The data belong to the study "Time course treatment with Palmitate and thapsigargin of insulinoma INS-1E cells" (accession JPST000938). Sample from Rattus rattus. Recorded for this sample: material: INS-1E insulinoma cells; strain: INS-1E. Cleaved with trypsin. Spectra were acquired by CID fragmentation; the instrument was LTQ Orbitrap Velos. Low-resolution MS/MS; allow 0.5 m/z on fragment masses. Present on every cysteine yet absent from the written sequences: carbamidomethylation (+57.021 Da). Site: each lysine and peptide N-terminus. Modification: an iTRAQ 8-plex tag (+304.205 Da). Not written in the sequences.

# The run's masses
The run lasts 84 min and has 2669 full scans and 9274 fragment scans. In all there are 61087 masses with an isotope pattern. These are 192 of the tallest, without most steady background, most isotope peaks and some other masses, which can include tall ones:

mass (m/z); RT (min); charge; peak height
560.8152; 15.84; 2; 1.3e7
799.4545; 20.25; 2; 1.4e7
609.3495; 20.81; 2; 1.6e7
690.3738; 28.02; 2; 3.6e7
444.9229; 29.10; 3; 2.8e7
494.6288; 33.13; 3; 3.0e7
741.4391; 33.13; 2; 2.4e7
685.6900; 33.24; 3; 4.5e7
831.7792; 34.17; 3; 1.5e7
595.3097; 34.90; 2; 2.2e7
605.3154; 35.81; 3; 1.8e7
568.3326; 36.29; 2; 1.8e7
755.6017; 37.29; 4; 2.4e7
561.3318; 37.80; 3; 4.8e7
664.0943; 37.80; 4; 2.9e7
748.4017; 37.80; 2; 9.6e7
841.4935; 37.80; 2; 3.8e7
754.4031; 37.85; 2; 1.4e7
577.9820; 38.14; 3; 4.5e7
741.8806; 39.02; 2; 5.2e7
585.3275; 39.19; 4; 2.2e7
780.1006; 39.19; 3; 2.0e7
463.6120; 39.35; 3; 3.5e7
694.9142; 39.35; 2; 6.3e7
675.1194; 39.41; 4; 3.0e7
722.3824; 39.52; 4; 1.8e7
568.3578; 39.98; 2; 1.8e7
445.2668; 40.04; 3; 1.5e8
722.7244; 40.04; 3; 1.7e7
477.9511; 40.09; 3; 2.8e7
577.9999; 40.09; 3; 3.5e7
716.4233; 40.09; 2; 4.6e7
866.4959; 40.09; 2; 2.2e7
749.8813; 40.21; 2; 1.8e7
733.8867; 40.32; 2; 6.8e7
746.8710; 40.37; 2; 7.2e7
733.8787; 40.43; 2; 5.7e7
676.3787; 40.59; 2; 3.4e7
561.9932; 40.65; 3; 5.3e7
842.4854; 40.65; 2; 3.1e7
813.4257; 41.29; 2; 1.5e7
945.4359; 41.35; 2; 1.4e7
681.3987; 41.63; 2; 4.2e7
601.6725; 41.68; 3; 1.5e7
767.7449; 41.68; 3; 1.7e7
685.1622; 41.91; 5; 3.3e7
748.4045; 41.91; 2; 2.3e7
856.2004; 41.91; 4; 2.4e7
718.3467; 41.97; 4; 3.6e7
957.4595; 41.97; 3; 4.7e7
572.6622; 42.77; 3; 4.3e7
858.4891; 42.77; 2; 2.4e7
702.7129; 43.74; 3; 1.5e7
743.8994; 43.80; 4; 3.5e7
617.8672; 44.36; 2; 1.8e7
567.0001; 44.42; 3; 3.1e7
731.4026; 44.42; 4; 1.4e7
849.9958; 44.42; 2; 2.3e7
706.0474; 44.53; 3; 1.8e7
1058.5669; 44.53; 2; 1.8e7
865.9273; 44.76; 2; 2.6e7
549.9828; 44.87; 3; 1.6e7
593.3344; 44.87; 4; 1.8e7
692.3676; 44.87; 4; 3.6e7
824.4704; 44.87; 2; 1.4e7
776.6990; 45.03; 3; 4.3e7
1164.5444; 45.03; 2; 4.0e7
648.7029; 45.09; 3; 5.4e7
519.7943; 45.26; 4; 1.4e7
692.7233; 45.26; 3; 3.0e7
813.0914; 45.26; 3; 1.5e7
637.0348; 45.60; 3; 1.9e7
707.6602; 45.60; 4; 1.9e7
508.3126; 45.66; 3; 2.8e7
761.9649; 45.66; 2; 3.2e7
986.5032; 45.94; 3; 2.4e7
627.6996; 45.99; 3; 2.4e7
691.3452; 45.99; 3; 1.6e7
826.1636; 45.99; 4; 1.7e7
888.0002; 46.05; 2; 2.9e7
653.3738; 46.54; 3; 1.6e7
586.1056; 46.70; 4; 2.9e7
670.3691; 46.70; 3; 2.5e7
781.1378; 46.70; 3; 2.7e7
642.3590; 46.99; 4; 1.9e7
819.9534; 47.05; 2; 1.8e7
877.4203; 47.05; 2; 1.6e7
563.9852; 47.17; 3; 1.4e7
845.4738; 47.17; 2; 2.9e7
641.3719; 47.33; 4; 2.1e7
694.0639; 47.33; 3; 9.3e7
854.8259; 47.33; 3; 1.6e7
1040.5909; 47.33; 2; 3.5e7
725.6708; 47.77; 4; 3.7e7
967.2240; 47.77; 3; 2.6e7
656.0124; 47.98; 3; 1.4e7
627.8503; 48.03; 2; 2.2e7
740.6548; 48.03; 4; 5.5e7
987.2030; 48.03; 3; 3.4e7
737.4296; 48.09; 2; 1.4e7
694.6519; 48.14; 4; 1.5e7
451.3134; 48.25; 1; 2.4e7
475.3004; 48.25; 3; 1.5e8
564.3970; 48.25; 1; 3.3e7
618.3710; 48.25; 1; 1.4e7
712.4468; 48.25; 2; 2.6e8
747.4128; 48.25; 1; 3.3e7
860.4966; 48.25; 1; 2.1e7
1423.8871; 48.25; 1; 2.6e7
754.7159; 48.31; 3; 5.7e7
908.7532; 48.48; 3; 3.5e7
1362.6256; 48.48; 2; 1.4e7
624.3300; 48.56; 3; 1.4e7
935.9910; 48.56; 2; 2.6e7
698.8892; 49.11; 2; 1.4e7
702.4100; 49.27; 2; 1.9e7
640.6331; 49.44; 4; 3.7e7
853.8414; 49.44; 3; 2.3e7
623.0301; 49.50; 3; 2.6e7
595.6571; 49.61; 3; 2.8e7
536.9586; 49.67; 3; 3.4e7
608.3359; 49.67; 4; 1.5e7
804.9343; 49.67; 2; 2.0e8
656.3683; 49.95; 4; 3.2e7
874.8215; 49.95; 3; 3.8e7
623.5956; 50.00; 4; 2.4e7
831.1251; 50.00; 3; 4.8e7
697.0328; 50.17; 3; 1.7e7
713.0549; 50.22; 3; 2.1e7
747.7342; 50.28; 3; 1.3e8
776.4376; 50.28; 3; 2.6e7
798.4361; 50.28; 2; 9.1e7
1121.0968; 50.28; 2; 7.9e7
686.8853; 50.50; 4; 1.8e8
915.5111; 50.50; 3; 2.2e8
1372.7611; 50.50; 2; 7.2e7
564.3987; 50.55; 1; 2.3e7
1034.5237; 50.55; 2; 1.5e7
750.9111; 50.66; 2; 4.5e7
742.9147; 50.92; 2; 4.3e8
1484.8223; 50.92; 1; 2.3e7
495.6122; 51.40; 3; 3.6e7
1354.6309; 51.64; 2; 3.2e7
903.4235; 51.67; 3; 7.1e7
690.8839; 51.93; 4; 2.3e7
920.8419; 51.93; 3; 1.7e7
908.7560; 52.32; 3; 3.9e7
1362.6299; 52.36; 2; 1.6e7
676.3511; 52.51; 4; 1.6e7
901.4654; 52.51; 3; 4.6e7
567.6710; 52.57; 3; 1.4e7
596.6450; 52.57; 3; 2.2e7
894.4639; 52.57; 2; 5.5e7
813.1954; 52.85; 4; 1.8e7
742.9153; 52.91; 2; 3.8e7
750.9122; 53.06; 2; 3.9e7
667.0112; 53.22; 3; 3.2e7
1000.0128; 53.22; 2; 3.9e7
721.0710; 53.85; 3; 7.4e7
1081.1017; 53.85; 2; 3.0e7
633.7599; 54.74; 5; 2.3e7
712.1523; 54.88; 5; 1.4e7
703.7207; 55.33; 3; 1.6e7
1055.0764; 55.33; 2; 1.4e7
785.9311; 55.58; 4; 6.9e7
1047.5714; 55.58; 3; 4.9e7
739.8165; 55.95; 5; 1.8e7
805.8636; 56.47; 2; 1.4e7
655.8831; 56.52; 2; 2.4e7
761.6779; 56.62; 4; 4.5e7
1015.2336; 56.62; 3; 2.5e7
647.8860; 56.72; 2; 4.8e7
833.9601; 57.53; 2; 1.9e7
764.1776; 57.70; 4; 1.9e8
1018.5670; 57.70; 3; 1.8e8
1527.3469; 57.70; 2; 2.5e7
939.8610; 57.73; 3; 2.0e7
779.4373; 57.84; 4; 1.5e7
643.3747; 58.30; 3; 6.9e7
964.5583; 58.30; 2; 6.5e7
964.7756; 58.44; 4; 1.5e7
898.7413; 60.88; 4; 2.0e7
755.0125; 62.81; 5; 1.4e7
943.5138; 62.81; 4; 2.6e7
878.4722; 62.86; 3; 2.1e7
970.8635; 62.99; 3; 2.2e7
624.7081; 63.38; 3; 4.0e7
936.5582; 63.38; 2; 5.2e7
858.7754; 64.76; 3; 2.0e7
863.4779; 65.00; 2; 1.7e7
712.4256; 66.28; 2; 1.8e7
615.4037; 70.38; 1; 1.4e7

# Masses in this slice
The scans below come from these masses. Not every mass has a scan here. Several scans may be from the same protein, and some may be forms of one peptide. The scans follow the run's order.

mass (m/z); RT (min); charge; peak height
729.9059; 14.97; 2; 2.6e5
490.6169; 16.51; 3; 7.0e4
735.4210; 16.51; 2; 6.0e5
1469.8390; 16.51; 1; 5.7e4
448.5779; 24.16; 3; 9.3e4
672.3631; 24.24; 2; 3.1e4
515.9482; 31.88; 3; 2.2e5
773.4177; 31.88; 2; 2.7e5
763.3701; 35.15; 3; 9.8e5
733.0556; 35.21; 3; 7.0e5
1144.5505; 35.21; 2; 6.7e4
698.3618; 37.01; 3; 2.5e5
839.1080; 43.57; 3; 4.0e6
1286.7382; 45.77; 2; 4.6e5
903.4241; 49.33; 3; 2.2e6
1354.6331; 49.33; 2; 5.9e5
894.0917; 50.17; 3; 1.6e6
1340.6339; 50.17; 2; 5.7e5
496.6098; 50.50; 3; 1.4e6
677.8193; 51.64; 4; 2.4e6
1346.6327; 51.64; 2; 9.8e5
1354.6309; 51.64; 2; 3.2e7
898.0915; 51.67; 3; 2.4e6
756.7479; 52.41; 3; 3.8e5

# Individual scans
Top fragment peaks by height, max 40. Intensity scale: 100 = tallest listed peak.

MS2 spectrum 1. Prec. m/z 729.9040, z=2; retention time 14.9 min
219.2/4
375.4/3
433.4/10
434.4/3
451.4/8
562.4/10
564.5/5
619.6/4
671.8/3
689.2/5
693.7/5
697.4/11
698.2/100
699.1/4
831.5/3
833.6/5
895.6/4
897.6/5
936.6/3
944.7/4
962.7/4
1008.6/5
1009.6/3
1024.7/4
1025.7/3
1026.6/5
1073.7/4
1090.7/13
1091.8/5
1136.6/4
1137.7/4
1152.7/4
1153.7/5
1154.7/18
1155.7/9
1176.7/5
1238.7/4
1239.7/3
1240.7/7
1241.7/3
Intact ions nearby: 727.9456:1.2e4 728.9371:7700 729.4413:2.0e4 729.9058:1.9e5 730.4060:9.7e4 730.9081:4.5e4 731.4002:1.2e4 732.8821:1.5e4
Suggested sequence: QEGM[Oxidation]ELK
Assignment confidence: near certain, 99%
Explained peaks: {"b1": 433.4, "y1": 451.4, "b2": 562.4, "y2": 564.5, "b3": 619.6, "y3": 693.7, "b5": 895.6, "y5": 897.6, "y6": 1026.6}

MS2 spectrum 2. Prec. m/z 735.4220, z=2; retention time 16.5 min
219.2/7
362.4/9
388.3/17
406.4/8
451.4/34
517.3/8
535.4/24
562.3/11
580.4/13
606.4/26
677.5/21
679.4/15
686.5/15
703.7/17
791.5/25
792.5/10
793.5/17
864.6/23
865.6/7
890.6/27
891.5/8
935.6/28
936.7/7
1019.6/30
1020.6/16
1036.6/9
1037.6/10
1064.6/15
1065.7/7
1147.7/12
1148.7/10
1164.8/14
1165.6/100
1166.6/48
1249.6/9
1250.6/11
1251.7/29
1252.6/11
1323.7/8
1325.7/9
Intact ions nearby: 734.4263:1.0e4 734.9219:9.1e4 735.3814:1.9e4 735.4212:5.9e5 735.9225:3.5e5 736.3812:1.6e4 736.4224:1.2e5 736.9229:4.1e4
Suggested sequence: TEAANVEK
Assignment confidence: near certain, 99%
Explained peaks: {"y4-H2O^2+": 388.3, "b1": 406.4, "y1": 451.4, "b2-H2O": 517.3, "b2": 535.4, "y2-H2O": 562.3, "y2": 580.4, "b3": 606.4, "b4": 677.5, "y3": 679.4, "b5": 791.5, "b5 isotope": 792.5, "y4": 793.5, "y5": 864.6, "y5 isotope": 865.6, "b6": 890.6, "b6 isotope": 891.5, "y6": 935.6, "y6 isotope": 936.7, "b7": 1019.6, "b7 isotope": 1020.6, "y7": 1064.6, "y7 isotope": 1065.7}

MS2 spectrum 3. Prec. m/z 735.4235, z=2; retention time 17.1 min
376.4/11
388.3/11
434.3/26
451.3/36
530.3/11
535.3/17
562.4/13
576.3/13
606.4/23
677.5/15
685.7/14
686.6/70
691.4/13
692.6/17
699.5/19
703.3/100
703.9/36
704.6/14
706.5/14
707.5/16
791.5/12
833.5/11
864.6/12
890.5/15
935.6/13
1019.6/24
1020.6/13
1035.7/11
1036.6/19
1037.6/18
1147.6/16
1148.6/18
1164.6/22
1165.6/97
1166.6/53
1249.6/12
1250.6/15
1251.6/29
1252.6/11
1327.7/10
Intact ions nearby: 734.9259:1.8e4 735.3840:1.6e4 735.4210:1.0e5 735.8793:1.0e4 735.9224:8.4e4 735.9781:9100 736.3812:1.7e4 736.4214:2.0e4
The same precursor as scan 2. Shared peaks include that scan's b3, b4, b5, b6, b7, y1, y5 and y6.
Suggested sequence: TEAANVEK
Assignment confidence: near certain, 99%
Explained peaks: {"y1-NH3": 434.3, "y1": 451.3, "b2": 535.3, "y2-H2O": 562.4, "b3": 606.4, "b4": 677.5, "b5": 791.5, "y5": 864.6, "b6": 890.5, "y6": 935.6, "b7": 1019.6, "b7 isotope": 1020.6}

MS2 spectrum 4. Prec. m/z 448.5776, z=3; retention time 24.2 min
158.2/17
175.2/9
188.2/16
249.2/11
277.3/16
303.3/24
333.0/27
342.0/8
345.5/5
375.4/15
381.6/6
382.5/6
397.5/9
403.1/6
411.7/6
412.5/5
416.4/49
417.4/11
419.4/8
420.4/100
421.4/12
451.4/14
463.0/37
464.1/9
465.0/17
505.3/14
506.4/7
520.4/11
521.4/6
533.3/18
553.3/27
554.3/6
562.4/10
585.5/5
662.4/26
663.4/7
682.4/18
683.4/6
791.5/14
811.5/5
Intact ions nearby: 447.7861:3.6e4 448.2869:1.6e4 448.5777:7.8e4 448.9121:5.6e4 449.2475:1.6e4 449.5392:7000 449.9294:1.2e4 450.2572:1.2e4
Suggested sequence: DIEEHLQR
Assignment confidence: near certain, 99%
Explained peaks: {"y1-NH3": 158.2, "y1": 175.2, "y4^2+": 277.3, "y2": 303.3, "y5^2+": 342.0, "y3": 416.4, "y3 isotope": 417.4, "b1": 420.4, "b1 isotope": 421.4, "y7^2+": 463.0, "b5^2+": 465.0, "a2": 505.3, "b2": 533.3, "y4": 553.3, "y4 isotope": 554.3, "b7^2+": 585.5, "b3": 662.4, "b3 isotope": 663.4, "y5": 682.4, "y5 isotope": 683.4, "b4": 791.5, "y6": 811.5}

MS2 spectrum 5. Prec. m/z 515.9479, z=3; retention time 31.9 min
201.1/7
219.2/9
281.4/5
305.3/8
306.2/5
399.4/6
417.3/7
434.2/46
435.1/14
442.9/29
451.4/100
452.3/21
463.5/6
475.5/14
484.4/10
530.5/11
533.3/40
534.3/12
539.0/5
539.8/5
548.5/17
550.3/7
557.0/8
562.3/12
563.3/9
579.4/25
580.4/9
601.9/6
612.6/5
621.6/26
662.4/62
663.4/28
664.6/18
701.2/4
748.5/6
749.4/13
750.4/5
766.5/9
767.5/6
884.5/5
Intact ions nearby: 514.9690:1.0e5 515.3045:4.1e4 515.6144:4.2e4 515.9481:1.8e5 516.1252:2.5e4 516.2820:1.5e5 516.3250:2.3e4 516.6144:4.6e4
Suggested sequence: EVESW[Dioxidation]QK
Assignment confidence: very likely, 90%
Explained peaks: {"y3^2+": 399.4, "b1": 434.2, "b1 isotope": 435.1, "y4^2+": 442.9, "y1": 451.4, "y1 isotope": 452.3, "b5-H2O^2+": 475.5, "b5^2+": 484.4, "b2": 533.3, "b2 isotope": 534.3, "b6^2+": 548.5, "y6^2+": 557.0, "y2-NH3": 562.3, "y2": 579.4, "y2 isotope": 580.4, "b3": 662.4, "b3 isotope": 663.4, "b4": 749.4, "b4 isotope": 750.4, "y4": 884.5}

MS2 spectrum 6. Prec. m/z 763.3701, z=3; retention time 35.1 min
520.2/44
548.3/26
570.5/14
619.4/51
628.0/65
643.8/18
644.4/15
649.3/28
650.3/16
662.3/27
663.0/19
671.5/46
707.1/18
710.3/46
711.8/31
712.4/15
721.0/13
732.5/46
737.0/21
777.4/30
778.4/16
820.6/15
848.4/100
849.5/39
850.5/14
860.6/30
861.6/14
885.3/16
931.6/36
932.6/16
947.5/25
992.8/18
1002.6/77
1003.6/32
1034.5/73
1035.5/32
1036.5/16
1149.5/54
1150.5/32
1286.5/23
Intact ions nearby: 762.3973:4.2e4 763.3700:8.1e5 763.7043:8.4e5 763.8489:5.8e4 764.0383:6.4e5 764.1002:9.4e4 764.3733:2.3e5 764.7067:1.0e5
Suggested sequence: NEAIQAAHDSVAQEGQCR
Assignment confidence: near certain, 99%
Explained peaks: {"y4": 520.2, "b2": 548.3, "b8^2+": 570.5, "b3": 619.4, "b9^2+": 628.0, "y11^2+": 643.8, "y5": 649.3, "b10^2+": 671.5, "b11^2+": 721.0, "b4": 732.5, "y6": 777.4, "y6 isotope": 778.4, "b13^2+": 820.6, "y7": 848.4, "y7 isotope": 849.5, "b5": 860.6, "b5 isotope": 861.6, "b14^2+": 885.3, "b6": 931.6, "b6 isotope": 932.6, "y8": 947.5, "b7": 1002.6, "b7 isotope": 1003.6, "y9": 1034.5, "y9 isotope": 1035.5, "y10": 1149.5, "y10 isotope": 1150.5, "y11": 1286.5}

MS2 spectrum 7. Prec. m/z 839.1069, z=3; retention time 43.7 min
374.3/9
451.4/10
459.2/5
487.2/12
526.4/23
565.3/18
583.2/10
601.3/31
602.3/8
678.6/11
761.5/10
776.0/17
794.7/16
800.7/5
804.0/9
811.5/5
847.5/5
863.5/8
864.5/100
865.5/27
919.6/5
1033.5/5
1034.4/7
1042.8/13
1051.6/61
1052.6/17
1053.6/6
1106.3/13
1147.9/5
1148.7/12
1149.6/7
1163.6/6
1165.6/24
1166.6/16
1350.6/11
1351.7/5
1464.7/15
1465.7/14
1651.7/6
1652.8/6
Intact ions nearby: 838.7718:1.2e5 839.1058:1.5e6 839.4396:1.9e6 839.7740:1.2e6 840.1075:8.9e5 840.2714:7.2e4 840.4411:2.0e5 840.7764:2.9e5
Suggested sequence: SASQERSLDEGVSIDGEK
Assignment confidence: toss-up, 55%
Next best: ALFASQEMWLSHRQTHLR (long shot, 10%); SLNQQGMQCLEIMINK (long shot, 5%); anything else (long shot, 30%)
Explained peaks (top candidate): {"y1": 451.4, "b4": 678.6, "y5-H2O": 847.5, "y14^2+": 919.6, "y7-NH3": 1034.4, "y7": 1051.6, "y7 isotope": 1052.6, "b8": 1163.6, "b11": 1464.7}

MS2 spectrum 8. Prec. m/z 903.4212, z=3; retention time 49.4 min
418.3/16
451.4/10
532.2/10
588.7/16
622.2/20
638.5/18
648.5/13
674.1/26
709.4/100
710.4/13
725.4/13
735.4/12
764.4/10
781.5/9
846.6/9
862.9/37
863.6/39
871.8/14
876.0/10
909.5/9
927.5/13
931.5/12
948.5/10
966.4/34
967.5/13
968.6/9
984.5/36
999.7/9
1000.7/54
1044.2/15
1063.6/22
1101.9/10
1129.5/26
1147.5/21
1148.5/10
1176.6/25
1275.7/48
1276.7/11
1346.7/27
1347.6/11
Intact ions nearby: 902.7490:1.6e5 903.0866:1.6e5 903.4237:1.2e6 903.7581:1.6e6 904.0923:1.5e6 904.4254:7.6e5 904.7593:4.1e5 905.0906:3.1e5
Suggested sequence: LTESPCALVASQYGW[Dioxidation]SGNM[Oxidation]ER
Assignment confidence: very likely, 90%
Explained peaks: {"b1": 418.3, "y3": 451.4, "y5": 622.2, "y10^2+": 638.5, "b3": 648.5, "b10^2+": 674.1, "y6": 709.4, "y6 isotope": 710.4, "b4": 735.4, "b12^2+": 781.5, "b13^2+": 862.9, "y7": 927.5, "y8-H2O": 966.4, "y8-H2O isotope": 967.5, "y8": 984.5, "b15^2+": 1000.7, "b16^2+": 1044.2, "b7": 1063.6, "y9-H2O or b18^2+": 1129.5, "y9": 1147.5, "y9 isotope": 1148.5, "b8": 1176.6, "b9 or y10": 1275.7, "b10": 1346.7, "b10 isotope": 1347.6}

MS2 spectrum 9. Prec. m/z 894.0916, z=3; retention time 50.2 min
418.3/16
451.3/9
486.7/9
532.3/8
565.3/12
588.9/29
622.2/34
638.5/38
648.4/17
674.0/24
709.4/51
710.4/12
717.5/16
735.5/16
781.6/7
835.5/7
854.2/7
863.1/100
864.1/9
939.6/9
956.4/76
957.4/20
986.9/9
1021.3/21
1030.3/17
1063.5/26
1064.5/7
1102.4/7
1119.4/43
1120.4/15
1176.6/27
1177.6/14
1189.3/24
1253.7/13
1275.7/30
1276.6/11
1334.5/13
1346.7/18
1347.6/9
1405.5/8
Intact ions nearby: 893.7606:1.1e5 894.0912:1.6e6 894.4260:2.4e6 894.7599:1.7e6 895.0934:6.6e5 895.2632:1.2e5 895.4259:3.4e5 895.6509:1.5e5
Compared with scan 8, the neutral mass is about 27.99 Da lighter. The peaks in common include that scan's b8, b10, b10^2+, b12^2+, b13^2+, y3, y5 and y6. Shifted by that mass, divided by the ion's charge: that scan's b15^2+ to 986.9, b16^2+ to 1030.3, y8 to 956.4, y9 to 1119.4.
Suggested sequence: LTESPCALVASQYGW[Trp->Kynurenin]SGNM[Oxidation]ER
Assignment confidence: very likely, 90%
Explained peaks: {"b1": 418.3, "y3": 451.3, "b7^2+": 532.3, "y4": 565.3, "b8^2+": 588.9, "y5": 622.2, "b9^2+": 638.5, "b3": 648.4, "b10^2+": 674.0, "y6": 709.4, "y6 isotope": 710.4, "b11^2+": 717.5, "b4": 735.5, "b12^2+": 781.6, "b13-H2O^2+": 854.2, "b13^2+": 863.1, "y8": 956.4, "y8 isotope": 957.4, "b15^2+": 986.9, "b16-H2O^2+": 1021.3, "b16^2+": 1030.3, "b7": 1063.5, "b7 isotope": 1064.5, "y9-NH3": 1102.4, "y9": 1119.4, "y9 isotope": 1120.4, "b8": 1176.6, "b8 isotope": 1177.6, "b19^2+": 1189.3, "b20^2+": 1253.7, "b9": 1275.7, "b9 isotope": 1276.6, "y11": 1334.5, "b10": 1346.7, "b10 isotope": 1347.6, "y12": 1405.5}

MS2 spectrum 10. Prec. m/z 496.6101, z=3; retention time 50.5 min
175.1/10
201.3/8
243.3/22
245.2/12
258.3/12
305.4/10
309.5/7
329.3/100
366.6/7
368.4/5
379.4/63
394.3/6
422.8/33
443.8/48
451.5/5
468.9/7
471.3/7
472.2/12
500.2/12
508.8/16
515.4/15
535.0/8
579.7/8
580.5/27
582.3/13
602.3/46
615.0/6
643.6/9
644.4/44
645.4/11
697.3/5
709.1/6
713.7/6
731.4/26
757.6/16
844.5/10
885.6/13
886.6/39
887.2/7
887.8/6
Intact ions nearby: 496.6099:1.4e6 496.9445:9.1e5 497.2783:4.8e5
Suggested sequence: PLELELCPGR
Assignment confidence: near certain, 99%
Explained peaks: {"y1": 175.1, "y4^2+": 245.2, "b2^2+": 258.3, "y3": 329.3, "b4^2+": 379.4, "y7^2+": 422.8, "b5^2+": 443.8, "y4-H2O": 471.3, "y4-NH3": 472.2, "b2": 515.4, "y9-H2O^2+": 535.0, "b7^2+": 580.5, "y5": 602.3, "b3": 644.4, "b3 isotope": 645.4, "y6": 731.4, "b4": 757.6, "y7": 844.5, "b5": 886.6}

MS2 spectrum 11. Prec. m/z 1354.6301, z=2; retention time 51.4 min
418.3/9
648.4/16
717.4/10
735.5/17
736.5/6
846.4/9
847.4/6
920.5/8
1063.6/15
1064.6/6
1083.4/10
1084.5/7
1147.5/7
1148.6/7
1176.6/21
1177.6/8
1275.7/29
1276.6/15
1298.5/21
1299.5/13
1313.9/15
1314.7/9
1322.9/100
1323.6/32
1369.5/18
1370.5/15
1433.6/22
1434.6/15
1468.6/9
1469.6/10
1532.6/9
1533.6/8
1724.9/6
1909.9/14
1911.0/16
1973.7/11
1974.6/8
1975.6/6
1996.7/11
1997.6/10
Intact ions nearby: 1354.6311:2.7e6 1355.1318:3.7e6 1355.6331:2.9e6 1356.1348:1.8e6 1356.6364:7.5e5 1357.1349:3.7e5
Suggested sequence: LTESPCALVASQYGW[Dioxidation]SGNM[Oxidation]ER
Assignment confidence: long shot, 35%
Next best: anything else (likely, 65%)
Explained peaks: {"b1": 418.3, "b3": 648.4, "b4-H2O": 717.4, "b4": 735.5, "b4 isotope": 736.5, "b7": 1063.6, "b7 isotope": 1064.6, "y9": 1147.5, "b8": 1176.6, "b8 isotope": 1177.6, "b9": 1275.7, "b9 isotope": 1276.6, "y12": 1433.6, "y12 isotope": 1434.6, "y13": 1532.6, "y13 isotope": 1533.6, "b13": 1724.9, "y17": 1973.7, "y17 isotope": 1974.6}

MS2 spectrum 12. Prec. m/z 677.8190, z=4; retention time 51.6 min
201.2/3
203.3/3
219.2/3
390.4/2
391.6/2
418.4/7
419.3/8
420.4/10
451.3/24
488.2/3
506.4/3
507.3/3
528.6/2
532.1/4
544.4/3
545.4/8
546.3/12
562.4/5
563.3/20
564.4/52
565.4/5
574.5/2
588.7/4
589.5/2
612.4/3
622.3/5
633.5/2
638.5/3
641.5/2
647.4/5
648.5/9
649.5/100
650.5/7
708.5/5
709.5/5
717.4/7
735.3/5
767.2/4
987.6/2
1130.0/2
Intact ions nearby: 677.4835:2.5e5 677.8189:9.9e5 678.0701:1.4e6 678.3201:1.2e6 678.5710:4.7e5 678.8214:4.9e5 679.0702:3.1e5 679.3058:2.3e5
Same neutral mass as scan 8, in a different charge state, but 2 min later. The peaks in common include that scan's b1, b3, y3, y5 and y6.
Suggested sequence: LTESPCALVASQYGW[Dioxidation]SGNM[Oxidation]ER
Assignment confidence: likely, 80%
Next best: anything else (long shot, 20%)
Explained peaks: {"a1": 390.4, "b1": 418.4, "y3": 451.3, "y9^2+": 574.5, "y5": 622.3, "b3": 648.5, "y6": 709.5, "y13^2+": 767.2, "y17^2+": 987.6}

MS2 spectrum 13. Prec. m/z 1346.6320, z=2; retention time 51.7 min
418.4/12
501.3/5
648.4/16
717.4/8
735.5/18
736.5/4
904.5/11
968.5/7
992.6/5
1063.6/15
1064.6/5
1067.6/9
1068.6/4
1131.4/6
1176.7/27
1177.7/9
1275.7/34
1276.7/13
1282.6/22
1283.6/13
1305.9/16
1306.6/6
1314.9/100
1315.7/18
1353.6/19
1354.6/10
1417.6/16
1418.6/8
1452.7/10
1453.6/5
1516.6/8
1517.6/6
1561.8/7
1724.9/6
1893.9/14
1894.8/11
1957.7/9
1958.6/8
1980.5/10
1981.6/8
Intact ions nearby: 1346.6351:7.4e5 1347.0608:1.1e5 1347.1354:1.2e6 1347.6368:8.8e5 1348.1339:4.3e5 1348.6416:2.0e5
Suggested sequence: LTESPCALVASQYGW[Oxidation]SGNM[Oxidation]ER
Assignment confidence: long shot, 35%
Next best: anything else (likely, 65%)
Explained peaks: {"b1": 418.4, "b2-H2O": 501.3, "b3": 648.4, "b4-H2O": 717.4, "b4": 735.5, "b4 isotope": 736.5, "y8": 968.5, "b6": 992.6, "b7": 1063.6, "b7 isotope": 1064.6, "y9": 1131.4, "b8": 1176.7, "b8 isotope": 1177.7, "b9": 1275.7, "b9 isotope": 1276.7, "y12": 1417.6, "y12 isotope": 1418.6, "y13": 1516.6, "y13 isotope": 1517.6, "b12": 1561.8, "b13": 1724.9, "y17": 1957.7, "y17 isotope": 1958.6}

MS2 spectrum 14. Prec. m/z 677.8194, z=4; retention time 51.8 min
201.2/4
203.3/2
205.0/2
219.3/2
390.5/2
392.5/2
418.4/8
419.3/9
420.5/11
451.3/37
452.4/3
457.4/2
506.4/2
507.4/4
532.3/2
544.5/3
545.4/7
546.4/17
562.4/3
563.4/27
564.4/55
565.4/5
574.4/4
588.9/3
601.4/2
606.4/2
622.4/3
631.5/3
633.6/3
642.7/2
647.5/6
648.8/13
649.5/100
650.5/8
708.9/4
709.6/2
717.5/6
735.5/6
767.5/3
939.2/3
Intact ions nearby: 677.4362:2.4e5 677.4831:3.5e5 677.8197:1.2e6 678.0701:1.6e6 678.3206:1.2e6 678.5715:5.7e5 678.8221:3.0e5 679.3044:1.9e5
The same neutral mass as scan 8, in a different charge state, but 2 min later. Shared peaks include scan 8's b1, b4, y3 and y5.
Suggested sequence: LTESPCALVASQYGW[Dioxidation]SGNM[Oxidation]ER
Assignment confidence: likely, 80%
Next best: anything else (long shot, 20%)
Explained peaks: {"b1": 418.4, "y3": 451.3, "y3 isotope": 452.4, "y9^2+": 574.4, "y5": 622.4, "b4": 735.5, "y16^2+": 939.2}

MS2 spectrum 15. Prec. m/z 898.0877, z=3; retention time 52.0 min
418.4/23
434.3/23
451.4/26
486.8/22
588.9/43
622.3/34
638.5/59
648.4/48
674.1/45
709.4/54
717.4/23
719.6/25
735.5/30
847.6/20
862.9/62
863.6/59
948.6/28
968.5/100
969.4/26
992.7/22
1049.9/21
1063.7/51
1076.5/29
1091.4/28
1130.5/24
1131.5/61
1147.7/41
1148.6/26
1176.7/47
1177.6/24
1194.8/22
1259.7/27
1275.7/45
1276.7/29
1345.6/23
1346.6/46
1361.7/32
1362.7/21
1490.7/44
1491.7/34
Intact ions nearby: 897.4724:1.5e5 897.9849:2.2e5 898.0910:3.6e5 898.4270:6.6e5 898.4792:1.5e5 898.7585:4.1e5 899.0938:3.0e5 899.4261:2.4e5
Relative to scan 9, the neutral mass is about 11.99 Da heavier. Recurring here: that scan's b4, b7, b8, b9, b13^2+, y3, y5 and y6. Shifted by that mass: scan 9's y8 to 968.5, y9 to 1131.5, y11 to 1346.6.
Suggested sequence: LTESPCALVASQYGW[Oxidation]SGNM[Oxidation]ER
Assignment confidence: likely, 75%
Next best: anything else (long shot, 25%)
Explained peaks: {"b1": 418.4, "y3-NH3": 434.3, "y3": 451.4, "y5": 622.3, "b3": 648.4, "b10^2+ or y11^2+": 674.1, "y6": 709.4, "b11^2+ or b4-H2O": 717.4, "b4": 735.5, "b13^2+": 862.9, "y8": 968.5, "y8 isotope": 969.4, "b15^2+ or b6": 992.7, "b7": 1063.7, "y9": 1131.5, "b8": 1176.7, "b8 isotope": 1177.6, "y10 or b20^2+": 1259.7, "b9": 1275.7, "b9 isotope": 1276.7, "y11": 1346.6}

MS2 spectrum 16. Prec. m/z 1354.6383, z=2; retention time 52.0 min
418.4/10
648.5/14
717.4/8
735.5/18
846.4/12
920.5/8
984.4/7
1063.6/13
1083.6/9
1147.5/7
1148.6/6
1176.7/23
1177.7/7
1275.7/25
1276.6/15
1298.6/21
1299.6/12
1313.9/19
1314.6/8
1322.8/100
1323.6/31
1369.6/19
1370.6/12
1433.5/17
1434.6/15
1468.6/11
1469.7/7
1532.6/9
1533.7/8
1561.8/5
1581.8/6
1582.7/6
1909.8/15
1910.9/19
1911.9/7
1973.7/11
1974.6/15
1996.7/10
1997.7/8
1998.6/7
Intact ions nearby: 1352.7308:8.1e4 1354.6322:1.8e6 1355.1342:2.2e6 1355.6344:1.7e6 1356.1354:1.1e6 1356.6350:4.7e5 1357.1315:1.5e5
Suggested sequence: LTESPCALVASQYGW[Dioxidation]SGNM[Oxidation]ER
Assignment confidence: long shot, 35%
Next best: anything else (likely, 65%)
Explained peaks: {"b1": 418.4, "b3": 648.5, "b4-H2O or y12^2+": 717.4, "b4": 735.5, "y8": 984.4, "b7": 1063.6, "y9": 1147.5, "b8": 1176.7, "b8 isotope": 1177.7, "b9 or y10": 1275.7, "y12": 1433.5, "y12 isotope": 1434.6, "y13": 1532.6, "y13 isotope": 1533.7, "b12": 1561.8, "y17": 1973.7, "y17 isotope": 1974.6}

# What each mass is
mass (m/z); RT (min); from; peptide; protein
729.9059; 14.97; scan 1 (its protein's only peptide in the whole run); QEGM[Oxidation]ELK; Hmmr (rests on one peptide)
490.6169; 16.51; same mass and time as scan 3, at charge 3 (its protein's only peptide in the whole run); TEAANVEK; Upf1 (rests on one peptide)
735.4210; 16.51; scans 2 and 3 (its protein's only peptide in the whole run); TEAANVEK; Upf1 (rests on one peptide)
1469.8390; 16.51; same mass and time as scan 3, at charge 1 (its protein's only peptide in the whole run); TEAANVEK; Upf1 (rests on one peptide)
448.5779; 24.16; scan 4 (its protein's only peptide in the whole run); DIEEHLQR; Stub1 (rests on one peptide)
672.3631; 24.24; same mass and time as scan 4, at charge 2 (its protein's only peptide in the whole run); DIEEHLQR; Stub1 (rests on one peptide)
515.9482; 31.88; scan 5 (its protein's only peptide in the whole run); EVESW[Dioxidation]QK; Numa1 (rests on one peptide)
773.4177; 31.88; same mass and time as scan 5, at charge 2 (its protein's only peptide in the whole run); EVESW[Dioxidation]QK; Numa1 (rests on one peptide)
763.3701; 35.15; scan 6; NEAIQAAHDSVAQEGQCR; Uchl1
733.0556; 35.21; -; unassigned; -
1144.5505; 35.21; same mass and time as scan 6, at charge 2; NEAIQAAHDSVAQEGQCR; Uchl1
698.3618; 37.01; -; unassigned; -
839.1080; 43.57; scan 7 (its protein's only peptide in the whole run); SASQERSLDEGVSIDGEK (uncertain); Cacna1e, if the peptide is right (rests on one peptide)
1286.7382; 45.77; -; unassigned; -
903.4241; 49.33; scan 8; LTESPCALVASQYGW[Dioxidation]SGNM[Oxidation]ER; Hsp90b1
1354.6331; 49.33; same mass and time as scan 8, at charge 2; LTESPCALVASQYGW[Dioxidation]SGNM[Oxidation]ER; Hsp90b1
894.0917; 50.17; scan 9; LTESPCALVASQYGW[Trp->Kynurenin]SGNM[Oxidation]ER; Hsp90b1
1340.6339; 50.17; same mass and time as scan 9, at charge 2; LTESPCALVASQYGW[Trp->Kynurenin]SGNM[Oxidation]ER; Hsp90b1
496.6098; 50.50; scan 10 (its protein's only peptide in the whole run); PLELELCPGR; Nans (rests on one peptide)
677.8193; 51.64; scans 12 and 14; LTESPCALVASQYGW[Dioxidation]SGNM[Oxidation]ER (uncertain); Hsp90b1, if the peptide is right
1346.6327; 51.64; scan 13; LTESPCALVASQYGW[Oxidation]SGNM[Oxidation]ER (only a guess); Hsp90b1, if the peptide is right
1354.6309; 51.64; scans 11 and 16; LTESPCALVASQYGW[Dioxidation]SGNM[Oxidation]ER (only a guess); Hsp90b1, if the peptide is right
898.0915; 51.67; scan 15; LTESPCALVASQYGW[Oxidation]SGNM[Oxidation]ER (uncertain); Hsp90b1, if the peptide is right
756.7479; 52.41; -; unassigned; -